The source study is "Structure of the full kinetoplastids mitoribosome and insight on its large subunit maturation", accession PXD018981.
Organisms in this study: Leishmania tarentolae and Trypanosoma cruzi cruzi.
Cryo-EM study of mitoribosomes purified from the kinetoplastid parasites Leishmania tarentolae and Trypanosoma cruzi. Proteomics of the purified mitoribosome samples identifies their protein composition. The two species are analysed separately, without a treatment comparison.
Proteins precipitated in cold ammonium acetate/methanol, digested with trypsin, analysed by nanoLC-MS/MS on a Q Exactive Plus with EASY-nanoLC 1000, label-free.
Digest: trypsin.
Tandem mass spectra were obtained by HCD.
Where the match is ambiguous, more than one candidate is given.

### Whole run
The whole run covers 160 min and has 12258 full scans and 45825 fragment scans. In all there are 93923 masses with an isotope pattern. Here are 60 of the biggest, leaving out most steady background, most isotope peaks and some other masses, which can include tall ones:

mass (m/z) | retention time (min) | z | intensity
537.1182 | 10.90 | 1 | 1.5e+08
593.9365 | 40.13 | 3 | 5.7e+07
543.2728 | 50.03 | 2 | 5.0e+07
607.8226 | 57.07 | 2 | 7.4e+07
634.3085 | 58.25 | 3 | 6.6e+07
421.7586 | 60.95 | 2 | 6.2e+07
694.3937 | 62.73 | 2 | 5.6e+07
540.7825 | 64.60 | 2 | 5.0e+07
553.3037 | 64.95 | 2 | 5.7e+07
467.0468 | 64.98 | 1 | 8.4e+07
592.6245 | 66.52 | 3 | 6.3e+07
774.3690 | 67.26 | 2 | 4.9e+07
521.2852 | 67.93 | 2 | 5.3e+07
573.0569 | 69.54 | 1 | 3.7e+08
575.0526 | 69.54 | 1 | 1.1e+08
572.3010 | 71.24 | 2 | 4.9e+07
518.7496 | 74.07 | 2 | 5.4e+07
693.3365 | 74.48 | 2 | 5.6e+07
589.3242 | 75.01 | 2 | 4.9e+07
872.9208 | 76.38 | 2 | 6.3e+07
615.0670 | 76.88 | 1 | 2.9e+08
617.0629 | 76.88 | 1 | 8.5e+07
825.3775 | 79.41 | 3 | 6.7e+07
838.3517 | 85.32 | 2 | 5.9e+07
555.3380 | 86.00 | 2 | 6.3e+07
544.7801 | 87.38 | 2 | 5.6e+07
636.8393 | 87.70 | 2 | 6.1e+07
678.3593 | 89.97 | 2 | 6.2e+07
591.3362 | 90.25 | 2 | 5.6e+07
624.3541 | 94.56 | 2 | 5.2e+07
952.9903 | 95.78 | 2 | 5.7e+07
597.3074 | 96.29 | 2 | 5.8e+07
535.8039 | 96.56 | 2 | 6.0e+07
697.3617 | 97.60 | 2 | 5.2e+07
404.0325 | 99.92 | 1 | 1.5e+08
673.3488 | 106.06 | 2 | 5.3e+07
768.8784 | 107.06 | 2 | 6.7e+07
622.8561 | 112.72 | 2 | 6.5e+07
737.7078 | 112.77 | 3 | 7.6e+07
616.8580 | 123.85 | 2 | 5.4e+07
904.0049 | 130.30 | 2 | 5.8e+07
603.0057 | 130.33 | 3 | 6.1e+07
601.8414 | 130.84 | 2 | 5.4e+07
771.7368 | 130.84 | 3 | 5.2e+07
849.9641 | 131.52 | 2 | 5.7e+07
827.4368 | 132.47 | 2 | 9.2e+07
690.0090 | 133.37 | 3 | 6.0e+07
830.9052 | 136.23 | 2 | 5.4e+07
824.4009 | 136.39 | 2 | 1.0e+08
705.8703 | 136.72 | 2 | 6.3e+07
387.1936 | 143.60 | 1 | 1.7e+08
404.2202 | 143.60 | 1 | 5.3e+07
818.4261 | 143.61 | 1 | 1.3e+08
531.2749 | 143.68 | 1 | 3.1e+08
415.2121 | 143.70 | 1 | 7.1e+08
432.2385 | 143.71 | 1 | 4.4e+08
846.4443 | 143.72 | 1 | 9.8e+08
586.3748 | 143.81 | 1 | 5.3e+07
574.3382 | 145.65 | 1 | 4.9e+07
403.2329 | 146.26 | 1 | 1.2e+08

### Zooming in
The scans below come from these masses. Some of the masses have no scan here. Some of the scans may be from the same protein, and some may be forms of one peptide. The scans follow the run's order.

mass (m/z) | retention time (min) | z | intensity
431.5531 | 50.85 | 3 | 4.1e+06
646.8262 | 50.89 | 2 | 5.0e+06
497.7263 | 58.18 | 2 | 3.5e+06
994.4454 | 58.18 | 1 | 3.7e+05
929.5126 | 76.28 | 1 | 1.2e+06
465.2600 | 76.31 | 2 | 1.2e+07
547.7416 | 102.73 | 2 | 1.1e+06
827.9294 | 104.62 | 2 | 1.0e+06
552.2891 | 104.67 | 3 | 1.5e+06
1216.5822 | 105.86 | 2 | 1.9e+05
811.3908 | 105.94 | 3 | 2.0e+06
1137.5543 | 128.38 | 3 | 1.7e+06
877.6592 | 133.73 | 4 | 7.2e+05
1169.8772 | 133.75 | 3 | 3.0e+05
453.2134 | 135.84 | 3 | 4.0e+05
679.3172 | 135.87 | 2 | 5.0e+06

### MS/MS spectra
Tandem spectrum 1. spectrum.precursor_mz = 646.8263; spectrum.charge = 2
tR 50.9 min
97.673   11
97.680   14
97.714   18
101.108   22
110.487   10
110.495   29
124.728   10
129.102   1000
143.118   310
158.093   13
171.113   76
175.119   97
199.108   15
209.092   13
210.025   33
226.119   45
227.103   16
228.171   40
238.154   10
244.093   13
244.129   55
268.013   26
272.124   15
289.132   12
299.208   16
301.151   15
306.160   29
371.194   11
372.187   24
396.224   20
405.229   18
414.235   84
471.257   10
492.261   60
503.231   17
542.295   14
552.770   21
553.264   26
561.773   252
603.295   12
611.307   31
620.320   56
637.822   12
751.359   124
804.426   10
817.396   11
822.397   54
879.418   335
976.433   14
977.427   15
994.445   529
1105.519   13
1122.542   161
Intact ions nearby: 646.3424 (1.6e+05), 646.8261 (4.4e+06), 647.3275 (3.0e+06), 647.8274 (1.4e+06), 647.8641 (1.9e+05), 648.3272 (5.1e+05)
Assigned peaks: 175.12: y1, 306.16: y2, 405.23: y3, 492.26: y4, 620.32: y5, 751.36: y6, 822.40: y7, 879.42: y8, 994.45: y9, 1122.54: y10, 561.77: y10(2+), 611.31: y11(2+), 171.11: b2, 299.21: b3, 414.24: b4, 471.26: b5, 542.30: b6, 158.09: y1-NH3, 289.13: y2-NH3, 603.30: y5-NH3, 976.43: y9-H2O, 977.43: y9-NH3, 1105.52: y10-NH3, 552.77: y10-H2O(2+), 553.26: y10-NH3(2+), 396.22: b4-H2O, 143.12: a2, 637.82: precursor-H2O(2+), 228.17: int(VK), 244.09: int(DGA), 244.13: int(KD), 301.15: int(KDG), 372.19: int(KDGA), 101.11: immonium K
Candidate peptides: {"AVKDGAMQSVMR": "confident, 99%"}
From: Mitochondrial RNA binding complex 1 subunit (LtaPh_2119400, A0A640KLW5)

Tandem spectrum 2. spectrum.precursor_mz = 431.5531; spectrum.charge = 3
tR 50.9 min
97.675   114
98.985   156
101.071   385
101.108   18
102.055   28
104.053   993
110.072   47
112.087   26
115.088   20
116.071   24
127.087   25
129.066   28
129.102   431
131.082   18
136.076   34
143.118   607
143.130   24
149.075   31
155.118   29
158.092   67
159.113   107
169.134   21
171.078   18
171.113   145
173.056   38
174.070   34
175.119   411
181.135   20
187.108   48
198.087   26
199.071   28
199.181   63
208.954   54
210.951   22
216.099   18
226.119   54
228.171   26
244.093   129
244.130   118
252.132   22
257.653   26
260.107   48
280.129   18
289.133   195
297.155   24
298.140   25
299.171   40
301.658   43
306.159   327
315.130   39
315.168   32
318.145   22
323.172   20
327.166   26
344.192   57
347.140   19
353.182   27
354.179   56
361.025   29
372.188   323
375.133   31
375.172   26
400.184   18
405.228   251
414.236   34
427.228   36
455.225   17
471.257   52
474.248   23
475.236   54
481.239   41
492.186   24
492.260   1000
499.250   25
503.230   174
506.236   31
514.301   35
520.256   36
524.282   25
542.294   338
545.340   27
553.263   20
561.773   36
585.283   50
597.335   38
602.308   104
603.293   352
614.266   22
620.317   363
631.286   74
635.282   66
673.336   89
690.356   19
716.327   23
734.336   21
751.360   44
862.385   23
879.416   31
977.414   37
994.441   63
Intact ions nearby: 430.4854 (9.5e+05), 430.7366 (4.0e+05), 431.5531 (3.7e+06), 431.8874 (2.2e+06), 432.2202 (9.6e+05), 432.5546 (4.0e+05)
Same neutral mass as scan 1, at another charge and at about the same time. Shared peaks include that scan's y2, y3, y4, y5, y6, y8, y9 and y10(2+).
Assigned peaks: 175.12: y1, 306.16: y2, 405.23: y3, 492.26: y4, 620.32: y5, 751.36: y6, 879.42: y8, 994.44: y9, 561.77: y10(2+), 171.11: b2, 414.24: b4, 471.26: b5, 542.29: b6, 673.34: b7, 158.09: y1-NH3, 289.13: y2-NH3, 474.25: y4-H2O, 475.24: y4-NH3, 602.31: y5-H2O, 603.29: y5-NH3, 301.66: y5-H2O(2+), 734.34: y6-NH3, 862.39: y8-NH3, 977.41: y9-NH3, 553.26: y10-NH3(2+), 524.28: b6-H2O, 143.12: a2, 514.30: a6, 129.07: int(GA), 159.11: int(SV-CO), 173.06: int(DG), 187.11: int(SV), 198.09: int(QS-H2O), 216.10: int(QS), 228.17: int(VK), 244.09: int(DGA), 244.13: int(KD), 260.11: int(MQ), 297.16: int(QSV-H2O), 315.17: int(QSV), 347.14: int(MQS), 372.19: int(KDGA), 375.13: int(DGAM), 101.07: immonium Q, 101.11: immonium K, 104.05: immonium M, 112.09: immonium R-NH3
Candidate peptides: {"AVKDGAMQSVMR": "confident, 99%"}
From: Mitochondrial RNA binding complex 1 subunit (LtaPh_2119400, A0A640KLW5)

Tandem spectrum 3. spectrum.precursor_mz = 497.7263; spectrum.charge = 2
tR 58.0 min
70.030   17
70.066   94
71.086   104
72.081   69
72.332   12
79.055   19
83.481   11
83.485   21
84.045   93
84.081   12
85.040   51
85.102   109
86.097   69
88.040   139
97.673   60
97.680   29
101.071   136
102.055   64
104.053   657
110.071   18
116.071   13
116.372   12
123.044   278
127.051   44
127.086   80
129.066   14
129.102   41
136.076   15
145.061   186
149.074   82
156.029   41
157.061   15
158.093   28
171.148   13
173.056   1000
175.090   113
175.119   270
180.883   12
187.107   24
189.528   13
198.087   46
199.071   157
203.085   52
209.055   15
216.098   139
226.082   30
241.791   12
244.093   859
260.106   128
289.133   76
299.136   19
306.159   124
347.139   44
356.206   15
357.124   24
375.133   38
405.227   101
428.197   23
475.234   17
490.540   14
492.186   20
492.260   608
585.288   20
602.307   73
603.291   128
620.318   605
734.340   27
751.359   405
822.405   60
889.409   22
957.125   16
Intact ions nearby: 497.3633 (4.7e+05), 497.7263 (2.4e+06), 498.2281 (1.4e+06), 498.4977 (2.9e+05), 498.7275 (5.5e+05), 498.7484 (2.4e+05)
Against scan 2, this peptide measures about 298.20 Da lighter. The peaks in common include scan 2's y1, y2, y3, y4, y5 and y6. Shifted by that mass: that scan's b5 to 173.06 (b2 here), b6 to 244.09 (b3 here), b7 to 375.13 (b4 here).
Assigned peaks: 175.12: y1, 306.16: y2, 405.23: y3, 492.26: y4, 620.32: y5, 751.36: y6, 173.06: b2, 244.09: b3, 375.13: b4, 158.09: y1-NH3, 289.13: y2-NH3, 475.23: y4-NH3, 602.31: y5-H2O, 603.29: y5-NH3, 226.08: b3-H2O, 357.12: b4-H2O, 88.04: a1, 145.06: a2, 216.10: a3, 347.14: a4, 129.07: int(GA), 175.09: int(AM-CO), 187.11: int(SV), 203.09: int(AM), 260.11: int(MQ), 72.08: immonium V, 84.05: immonium Q-NH3, 101.07: immonium Q, 104.05: immonium M
Candidate peptides: {"DGAMQSVMR": "confident, 99%"}
From: Mitochondrial RNA binding complex 1 subunit (LtaPh_2119400, A0A640KLW5)

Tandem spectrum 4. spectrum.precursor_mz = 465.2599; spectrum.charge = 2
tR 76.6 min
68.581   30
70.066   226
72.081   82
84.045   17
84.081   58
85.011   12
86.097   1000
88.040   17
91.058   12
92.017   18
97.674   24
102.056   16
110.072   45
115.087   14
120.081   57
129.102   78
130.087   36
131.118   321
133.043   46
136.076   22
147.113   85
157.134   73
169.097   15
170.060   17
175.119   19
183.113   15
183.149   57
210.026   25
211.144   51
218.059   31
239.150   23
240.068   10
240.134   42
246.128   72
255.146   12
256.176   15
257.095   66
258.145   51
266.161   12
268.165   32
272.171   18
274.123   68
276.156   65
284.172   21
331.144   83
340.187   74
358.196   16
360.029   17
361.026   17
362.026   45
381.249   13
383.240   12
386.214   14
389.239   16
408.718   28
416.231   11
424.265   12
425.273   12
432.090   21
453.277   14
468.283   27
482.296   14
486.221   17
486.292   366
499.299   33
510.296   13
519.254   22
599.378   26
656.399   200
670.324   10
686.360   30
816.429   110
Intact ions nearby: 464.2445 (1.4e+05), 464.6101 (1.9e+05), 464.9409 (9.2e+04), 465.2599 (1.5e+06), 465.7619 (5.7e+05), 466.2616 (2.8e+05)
Assigned peaks: 147.11: y1, 276.16: y2, 389.24: y3, 486.29: y4, 599.38: y5, 656.40: y6, 816.43: y7, 408.72: y7(2+), 274.12: b2, 331.14: b3, 129.10: y1-H2O, 130.09: y1-NH3, 258.15: y2-H2O, 468.28: y4-H2O, 246.13: a2, 183.15: int(LP-CO), 211.14: int(LP), 218.06: int(C[+57.0215]G), 268.17: int(GLP), 340.19: int(PLE), 381.25: int(GLPL), 70.07: immonium P, 84.05: immonium E-H2O, 84.08: immonium K-NH3, 86.10: immonium L/I, 102.06: immonium E, 133.04: immonium C(cam)
Candidate peptides: {"LC[+57.0215]GLPLEK": "confident, 99%"}
From: Mitochondrial RNA binding complex 1 subunit (LtaPh_2119400, A0A640KLW5)

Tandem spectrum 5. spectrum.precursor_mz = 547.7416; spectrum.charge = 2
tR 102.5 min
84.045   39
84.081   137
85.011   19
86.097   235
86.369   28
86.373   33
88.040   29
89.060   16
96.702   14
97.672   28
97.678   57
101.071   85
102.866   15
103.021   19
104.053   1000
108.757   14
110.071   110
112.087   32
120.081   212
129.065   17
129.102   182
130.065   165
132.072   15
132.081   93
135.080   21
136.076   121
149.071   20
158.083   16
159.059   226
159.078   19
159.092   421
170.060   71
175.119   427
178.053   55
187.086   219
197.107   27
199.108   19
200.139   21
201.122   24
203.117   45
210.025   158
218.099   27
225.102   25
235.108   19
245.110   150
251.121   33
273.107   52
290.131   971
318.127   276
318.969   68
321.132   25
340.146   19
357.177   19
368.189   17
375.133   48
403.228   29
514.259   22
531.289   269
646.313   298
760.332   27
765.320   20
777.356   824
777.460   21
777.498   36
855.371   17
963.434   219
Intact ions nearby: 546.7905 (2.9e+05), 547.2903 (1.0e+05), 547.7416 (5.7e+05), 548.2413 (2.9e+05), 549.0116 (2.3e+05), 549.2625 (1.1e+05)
Assigned peaks: 175.12: y1, 403.23: y3, 531.29: y4, 646.31: y5, 777.36: y6, 963.43: y7, 318.13: b2, 514.26: y4-NH3, 760.33: y6-NH3, 290.13: a2, 357.18: int(DQL), 375.13: int(MDQ), 84.05: immonium Q-NH3, 86.10: immonium L/I, 88.04: immonium D, 101.07: immonium Q, 104.05: immonium M, 112.09: immonium R-NH3, 159.09: immonium W
Candidate peptides: {"MWMDQLDR": "confident, 99%"}
From: Mitochondrial RNA binding complex 1 subunit (LtaPh_2119400, A0A640KLW5)

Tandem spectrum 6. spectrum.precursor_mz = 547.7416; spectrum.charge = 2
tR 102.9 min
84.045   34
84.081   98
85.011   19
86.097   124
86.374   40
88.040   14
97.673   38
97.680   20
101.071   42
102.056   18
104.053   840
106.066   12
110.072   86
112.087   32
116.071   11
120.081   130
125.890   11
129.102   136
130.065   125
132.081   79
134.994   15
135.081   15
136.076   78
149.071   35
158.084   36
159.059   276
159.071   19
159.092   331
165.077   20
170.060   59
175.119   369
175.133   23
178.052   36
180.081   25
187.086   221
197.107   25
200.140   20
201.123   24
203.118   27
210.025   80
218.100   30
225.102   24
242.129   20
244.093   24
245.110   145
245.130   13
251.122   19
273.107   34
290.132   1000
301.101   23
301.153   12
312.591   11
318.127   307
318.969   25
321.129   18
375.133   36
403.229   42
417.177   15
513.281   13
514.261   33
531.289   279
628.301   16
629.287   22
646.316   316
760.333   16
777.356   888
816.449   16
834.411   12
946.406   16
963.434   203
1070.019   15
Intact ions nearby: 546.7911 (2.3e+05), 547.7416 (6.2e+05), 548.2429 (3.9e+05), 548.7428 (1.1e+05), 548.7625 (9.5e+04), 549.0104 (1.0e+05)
Same precursor as scan 5 and at about the same time. The peaks in common include scan 5's b2, y1, y3, y4, y5, y6 and y7.
Assigned peaks: 175.12: y1, 403.23: y3, 531.29: y4, 646.32: y5, 777.36: y6, 963.43: y7, 318.13: b2, 513.28: y4-H2O, 514.26: y4-NH3, 628.30: y5-H2O, 629.29: y5-NH3, 760.33: y6-NH3, 946.41: y7-NH3, 290.13: a2, 244.09: int(DQ), 375.13: int(MDQ), 84.05: immonium Q-NH3, 86.10: immonium L/I, 88.04: immonium D, 101.07: immonium Q, 104.05: immonium M, 112.09: immonium R-NH3, 159.09: immonium W
Candidate peptides: {"MWMDQLDR": "confident, 99%"}
From: Mitochondrial RNA binding complex 1 subunit (LtaPh_2119400, A0A640KLW5)

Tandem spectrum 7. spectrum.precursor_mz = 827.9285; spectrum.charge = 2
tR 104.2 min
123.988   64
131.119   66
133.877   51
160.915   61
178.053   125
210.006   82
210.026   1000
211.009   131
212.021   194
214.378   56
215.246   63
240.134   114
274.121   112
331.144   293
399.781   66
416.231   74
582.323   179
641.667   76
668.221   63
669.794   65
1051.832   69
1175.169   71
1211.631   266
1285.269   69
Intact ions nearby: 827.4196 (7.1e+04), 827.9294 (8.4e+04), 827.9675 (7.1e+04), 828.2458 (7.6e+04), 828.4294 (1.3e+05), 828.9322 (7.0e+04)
Against scan 4, the neutral mass is about 725.34 Da heavier. Shared peaks include scan 4's b2 and b3. Moved by the same mass: that scan's y4 to 1211.63 (y10 here).
Assigned peaks: 1211.63: y10, 274.12: b2, 331.14: b3
Candidate peptides: {"LC[+57.0215]GLPLEKSEAYFK": "possible, 60%"}
From: Mitochondrial RNA binding complex 1 subunit (LtaPh_2119400, A0A640KLW5), if the peptide is right

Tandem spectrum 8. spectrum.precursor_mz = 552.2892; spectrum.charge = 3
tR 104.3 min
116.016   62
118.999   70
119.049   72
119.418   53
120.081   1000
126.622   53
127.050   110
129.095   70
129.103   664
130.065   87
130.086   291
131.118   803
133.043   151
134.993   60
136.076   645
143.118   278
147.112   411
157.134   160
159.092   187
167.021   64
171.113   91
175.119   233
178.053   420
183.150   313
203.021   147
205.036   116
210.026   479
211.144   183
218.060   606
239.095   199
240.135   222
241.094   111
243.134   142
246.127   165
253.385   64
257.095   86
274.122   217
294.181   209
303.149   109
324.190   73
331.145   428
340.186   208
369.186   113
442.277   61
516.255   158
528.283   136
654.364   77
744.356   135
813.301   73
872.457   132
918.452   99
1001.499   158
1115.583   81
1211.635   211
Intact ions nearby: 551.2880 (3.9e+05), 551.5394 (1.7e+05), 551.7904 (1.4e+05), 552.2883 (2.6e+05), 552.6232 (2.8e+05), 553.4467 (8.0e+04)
Compared with scan 4, the neutral mass is about 725.34 Da heavier. The peaks in common include that scan's b2, b3 and y1. Moved by the same mass: that scan's y2 to 1001.50 (y8 here), y4 to 1211.64 (y10 here).
Assigned peaks: 147.11: y1, 294.18: y2, 528.28: y4, 744.36: y6, 872.46: y7, 1001.50: y8, 1211.64: y10, 274.12: b2, 331.15: b3, 654.36: b6, 129.10: y1-H2O, 130.09: y1-NH3, 246.13: a2, 303.15: a3, 340.19: int(PLE), 120.08: immonium F, 133.04: immonium C(cam), 136.08: immonium Y
Candidate peptides: {"LC[+57.0215]GLPLEKSEAYFK": "confident, 99%"}
From: Mitochondrial RNA binding complex 1 subunit (LtaPh_2119400, A0A640KLW5)

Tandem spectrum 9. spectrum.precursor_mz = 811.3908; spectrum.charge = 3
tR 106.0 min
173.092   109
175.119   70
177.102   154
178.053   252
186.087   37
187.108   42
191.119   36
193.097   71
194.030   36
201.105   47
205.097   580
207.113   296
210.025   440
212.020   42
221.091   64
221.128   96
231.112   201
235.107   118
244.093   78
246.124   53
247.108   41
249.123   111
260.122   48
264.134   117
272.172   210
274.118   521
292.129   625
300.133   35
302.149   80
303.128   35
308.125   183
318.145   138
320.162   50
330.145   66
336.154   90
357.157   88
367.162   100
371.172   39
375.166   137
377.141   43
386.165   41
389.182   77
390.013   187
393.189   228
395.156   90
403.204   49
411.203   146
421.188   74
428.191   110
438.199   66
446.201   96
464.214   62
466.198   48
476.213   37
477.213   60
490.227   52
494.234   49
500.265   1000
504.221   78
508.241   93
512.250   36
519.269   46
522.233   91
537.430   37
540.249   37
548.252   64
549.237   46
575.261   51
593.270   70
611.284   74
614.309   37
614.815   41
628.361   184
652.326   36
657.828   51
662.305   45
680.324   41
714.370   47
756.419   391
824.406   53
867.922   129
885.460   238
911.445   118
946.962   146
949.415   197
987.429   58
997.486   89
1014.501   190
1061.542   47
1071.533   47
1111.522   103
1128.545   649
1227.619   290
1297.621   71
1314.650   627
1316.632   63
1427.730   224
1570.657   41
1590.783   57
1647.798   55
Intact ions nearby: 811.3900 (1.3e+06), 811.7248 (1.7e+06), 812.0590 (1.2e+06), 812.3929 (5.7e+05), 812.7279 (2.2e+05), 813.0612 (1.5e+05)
Assigned peaks: 175.12: y1, 272.17: y2, 500.27: y4, 628.36: y5, 756.42: y7, 885.46: y8, 1014.50: y9, 1128.55: y10, 1227.62: y11, 614.31: y11(2+), 1314.65: y12, 657.83: y12(2+), 1427.73: y13, 714.37: y13(2+), 1590.78: y14, 1647.80: y15, 824.41: y15(2+), 867.92: y16(2+), 911.45: y17(2+), 946.96: y18(2+), 997.49: y19(2+), 205.10: b2, 292.13: b3, 540.25: b5, 611.28: b6, 1111.52: y10-NH3, 1297.62: y12-NH3, 274.12: b3-H2O, 421.19: b4-H2O, 522.23: b5-H2O, 593.27: b6-H2O, 987.43: b10-H2O, 177.10: a2, 264.13: a3, 512.25: a5, 173.09: int(TA), 187.11: int(SV), 193.10: int(GY-CO), 207.11: int(SF-CO), 221.09: int(GY), 221.13: int(FT-CO), 231.11: int(FT-H2O), 235.11: int(SF), 244.09: int(NE), 249.12: int(FT), 260.12: int(TAS), 302.15: int(FTA-H2O), 303.13: int(ASSG), 308.13: int(SGY), 318.15: int(SFT-H2O), 320.16: int(FTA), 336.15: int(SFT), 395.16: int(SSGY), 614.82: y11(2+) 13C
Candidate peptides: {"FGSFTASSGYLSVNEEGAKPMPR": "confident, 99%"}
From: Mitochondrial RNA binding complex 1 subunit (LtaPh_2119400, A0A640KLW5)

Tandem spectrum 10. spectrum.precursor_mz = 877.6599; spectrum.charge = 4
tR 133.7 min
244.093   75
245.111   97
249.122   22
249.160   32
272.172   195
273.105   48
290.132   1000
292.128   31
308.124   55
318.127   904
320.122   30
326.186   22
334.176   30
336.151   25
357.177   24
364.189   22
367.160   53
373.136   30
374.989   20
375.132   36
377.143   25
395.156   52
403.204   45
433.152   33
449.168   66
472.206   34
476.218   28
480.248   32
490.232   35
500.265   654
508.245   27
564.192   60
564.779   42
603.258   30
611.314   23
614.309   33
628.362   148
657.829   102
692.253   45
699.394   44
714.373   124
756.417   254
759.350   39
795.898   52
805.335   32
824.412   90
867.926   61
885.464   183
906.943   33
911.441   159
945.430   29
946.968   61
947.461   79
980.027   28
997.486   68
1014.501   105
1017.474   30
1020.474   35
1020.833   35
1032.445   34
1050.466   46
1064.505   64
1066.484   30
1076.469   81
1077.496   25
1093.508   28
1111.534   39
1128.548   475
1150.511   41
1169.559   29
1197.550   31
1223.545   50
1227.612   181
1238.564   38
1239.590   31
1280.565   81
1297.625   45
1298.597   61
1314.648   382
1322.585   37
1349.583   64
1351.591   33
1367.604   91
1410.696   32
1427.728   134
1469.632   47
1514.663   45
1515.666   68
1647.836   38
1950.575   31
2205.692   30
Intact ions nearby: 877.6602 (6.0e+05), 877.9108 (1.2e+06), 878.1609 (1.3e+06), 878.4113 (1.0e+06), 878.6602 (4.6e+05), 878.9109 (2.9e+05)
Compared with scan 9, this peptide measures about 1075.46 Da heavier. Recurring here: that scan's y12(2+), y13, y13(2+), y15(2+), y16(2+), y17(2+), y18(2+) and y19(2+). Shifted by that mass: scan 9's b2 to 1280.57 (b10 here), b3 to 1367.60 (b11 here).
Assigned peaks: 272.17: y2, 500.27: y4, 628.36: y5, 699.39: y6, 756.42: y7, 885.46: y8, 1014.50: y9, 1128.55: y10, 564.78: y10(2+), 1227.61: y11, 614.31: y11(2+), 1314.65: y12, 657.83: y12(2+), 1427.73: y13, 714.37: y13(2+), 795.90: y14(2+), 1647.84: y15, 824.41: y15(2+), 867.93: y16(2+), 911.44: y17(2+), 946.97: y18(2+), 997.49: y19(2+), 1020.47: y28(3+), 318.13: b2, 449.17: b3, 564.19: b4, 692.25: b5, 805.34: b6, 1076.47: b8, 1223.55: b9, 1280.57: b10, 1367.60: b11, 1514.66: b12, 1111.53: y10-NH3, 1297.63: y12-NH3, 1410.70: y13-NH3, 603.26: b9-H2O(2+), 1349.58: b11-H2O, 1032.45: b18-NH3(2+), 1238.56: b22-H2O(2+), 290.13: a2, 244.09: int(DQ), 249.12: int(FT), 292.13: int(FGS), 308.12: int(SGY), 334.18: int(GYL), 357.18: int(DQL), 364.19: int(YLS), 373.14: int(NEE), 375.13: int(MDQ), 395.16: int(SSGY), 433.15: int(WMD), 472.21: int(DQLD), 947.46: y18(2+) 13C, 1515.67: b12 13C
Candidate peptides: {"MWMDQLDRFGSFTASSGYLSVNEEGAKPMPR": "confident, 99%"}
From: Mitochondrial RNA binding complex 1 subunit (LtaPh_2119400, A0A640KLW5)

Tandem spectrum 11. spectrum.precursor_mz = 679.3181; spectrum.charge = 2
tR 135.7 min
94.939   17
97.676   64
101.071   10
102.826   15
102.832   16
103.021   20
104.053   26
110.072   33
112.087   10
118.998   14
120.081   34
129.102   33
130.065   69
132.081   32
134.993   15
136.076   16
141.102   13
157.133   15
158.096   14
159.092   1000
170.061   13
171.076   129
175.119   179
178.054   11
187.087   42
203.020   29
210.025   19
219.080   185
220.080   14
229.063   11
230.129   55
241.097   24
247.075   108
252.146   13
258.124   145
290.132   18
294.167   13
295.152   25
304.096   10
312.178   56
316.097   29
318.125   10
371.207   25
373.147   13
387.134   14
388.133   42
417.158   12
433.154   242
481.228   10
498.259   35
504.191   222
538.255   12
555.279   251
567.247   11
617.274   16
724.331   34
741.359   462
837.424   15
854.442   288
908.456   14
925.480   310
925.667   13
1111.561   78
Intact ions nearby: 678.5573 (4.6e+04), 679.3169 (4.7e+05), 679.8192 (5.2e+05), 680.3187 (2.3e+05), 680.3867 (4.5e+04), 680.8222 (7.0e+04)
Assigned peaks: 175.12: y1, 312.18: y2, 498.26: y3, 555.28: y4, 741.36: y5, 854.44: y6, 925.48: y7, 1111.56: y8, 247.08: b2, 433.15: b3, 504.19: b4, 617.27: b5, 294.17: y2-H2O, 295.15: y2-NH3, 481.23: y3-NH3, 538.26: y4-NH3, 724.33: y5-NH3, 837.42: y6-NH3, 908.46: y7-NH3, 229.06: b2-H2O, 219.08: a2, 230.13: int(WA-CO), 258.12: int(WA), 290.13: int(MW-CO), 318.13: int(MW), 371.21: int(WAI), 567.25: int(WGWH), 104.05: immonium M, 110.07: immonium H, 112.09: immonium R-NH3, 159.09: immonium W
Candidate peptides: {"DMWAIWGWHR": "possible, 50%", "DMWALWGWHR": "possible, 50%"}
I/L variants: identical fragment masses.
From: Mitochondrial RNA binding complex 1 subunit (LtaPh_2119400, A0A640KLW5)

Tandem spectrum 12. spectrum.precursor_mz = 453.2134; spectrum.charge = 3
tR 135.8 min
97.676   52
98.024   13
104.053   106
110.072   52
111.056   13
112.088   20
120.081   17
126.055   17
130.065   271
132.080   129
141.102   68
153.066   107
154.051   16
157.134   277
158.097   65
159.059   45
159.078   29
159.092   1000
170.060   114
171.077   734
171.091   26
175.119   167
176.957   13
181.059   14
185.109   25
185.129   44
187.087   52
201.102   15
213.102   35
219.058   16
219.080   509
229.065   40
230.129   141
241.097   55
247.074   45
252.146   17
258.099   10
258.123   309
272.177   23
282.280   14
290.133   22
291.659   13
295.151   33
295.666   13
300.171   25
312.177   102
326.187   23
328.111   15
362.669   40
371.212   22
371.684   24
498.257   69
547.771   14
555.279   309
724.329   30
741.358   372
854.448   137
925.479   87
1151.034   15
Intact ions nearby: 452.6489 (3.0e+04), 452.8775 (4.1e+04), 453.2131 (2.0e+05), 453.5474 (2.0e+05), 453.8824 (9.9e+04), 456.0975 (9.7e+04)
Assigned peaks: 175.12: y1, 312.18: y2, 498.26: y3, 555.28: y4, 741.36: y5, 854.45: y6, 925.48: y7, 247.07: b2, 295.15: y2-NH3, 724.33: y5-NH3, 362.67: y5-NH3(2+), 547.77: y8-NH3(2+), 229.07: b2-H2O, 219.08: a2, 157.13: int(AI-CO), 185.13: int(AI), 230.13: int(WA-CO), 258.12: int(WA), 272.18: int(IW-CO), 300.17: int(IW), 104.05: immonium M, 110.07: immonium H, 112.09: immonium R-NH3, 159.09: immonium W
Candidate peptides: {"DMWAIWGWHR": "possible, 50%", "DMWALWGWHR": "possible, 50%"}
I/L variants: identical fragment masses.
From: Mitochondrial RNA binding complex 1 subunit (LtaPh_2119400, A0A640KLW5)

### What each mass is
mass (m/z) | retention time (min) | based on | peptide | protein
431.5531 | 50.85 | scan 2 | AVKDGAMQSVMR | Mitochondrial RNA binding complex 1 subunit (A0A640KLW5)
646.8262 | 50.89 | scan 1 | AVKDGAMQSVMR | Mitochondrial RNA binding complex 1 subunit (A0A640KLW5)
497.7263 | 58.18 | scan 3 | DGAMQSVMR | Mitochondrial RNA binding complex 1 subunit (A0A640KLW5)
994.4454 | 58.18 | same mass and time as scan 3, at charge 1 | DGAMQSVMR | Mitochondrial RNA binding complex 1 subunit (A0A640KLW5)
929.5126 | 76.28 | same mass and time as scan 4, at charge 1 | LC[+57.0215]GLPLEK | Mitochondrial RNA binding complex 1 subunit (A0A640KLW5)
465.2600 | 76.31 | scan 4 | LC[+57.0215]GLPLEK | Mitochondrial RNA binding complex 1 subunit (A0A640KLW5)
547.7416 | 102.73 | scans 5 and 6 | MWMDQLDR | Mitochondrial RNA binding complex 1 subunit (A0A640KLW5)
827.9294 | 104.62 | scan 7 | LC[+57.0215]GLPLEKSEAYFK (uncertain) | Mitochondrial RNA binding complex 1 subunit (A0A640KLW5), if the peptide is right
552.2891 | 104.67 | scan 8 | LC[+57.0215]GLPLEKSEAYFK | Mitochondrial RNA binding complex 1 subunit (A0A640KLW5)
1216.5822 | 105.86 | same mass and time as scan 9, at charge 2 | FGSFTASSGYLSVNEEGAKPMPR | Mitochondrial RNA binding complex 1 subunit (A0A640KLW5)
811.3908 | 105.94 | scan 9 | FGSFTASSGYLSVNEEGAKPMPR | Mitochondrial RNA binding complex 1 subunit (A0A640KLW5)
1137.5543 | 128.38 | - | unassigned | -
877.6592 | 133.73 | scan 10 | MWMDQLDRFGSFTASSGYLSVNEEGAKPMPR | Mitochondrial RNA binding complex 1 subunit (A0A640KLW5)
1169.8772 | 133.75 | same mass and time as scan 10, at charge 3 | MWMDQLDRFGSFTASSGYLSVNEEGAKPMPR | Mitochondrial RNA binding complex 1 subunit (A0A640KLW5)
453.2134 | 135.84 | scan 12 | DMWAIWGWHR (I or L uncertain) | Mitochondrial RNA binding complex 1 subunit (A0A640KLW5)
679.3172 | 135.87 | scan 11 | DMWAIWGWHR (I or L uncertain) | Mitochondrial RNA binding complex 1 subunit (A0A640KLW5)

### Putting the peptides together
- Scans 1, 2, 3, 4, 5, 6, 8, 9, 10, 11 and 12: 8 peptides of Mitochondrial RNA binding complex 1 subunit (LtaPh_2119400, A0A640KLW5). These scans cover residues 191-204, 206-217 and 224-264 of its 340 residues. Scan 7 may belong here too.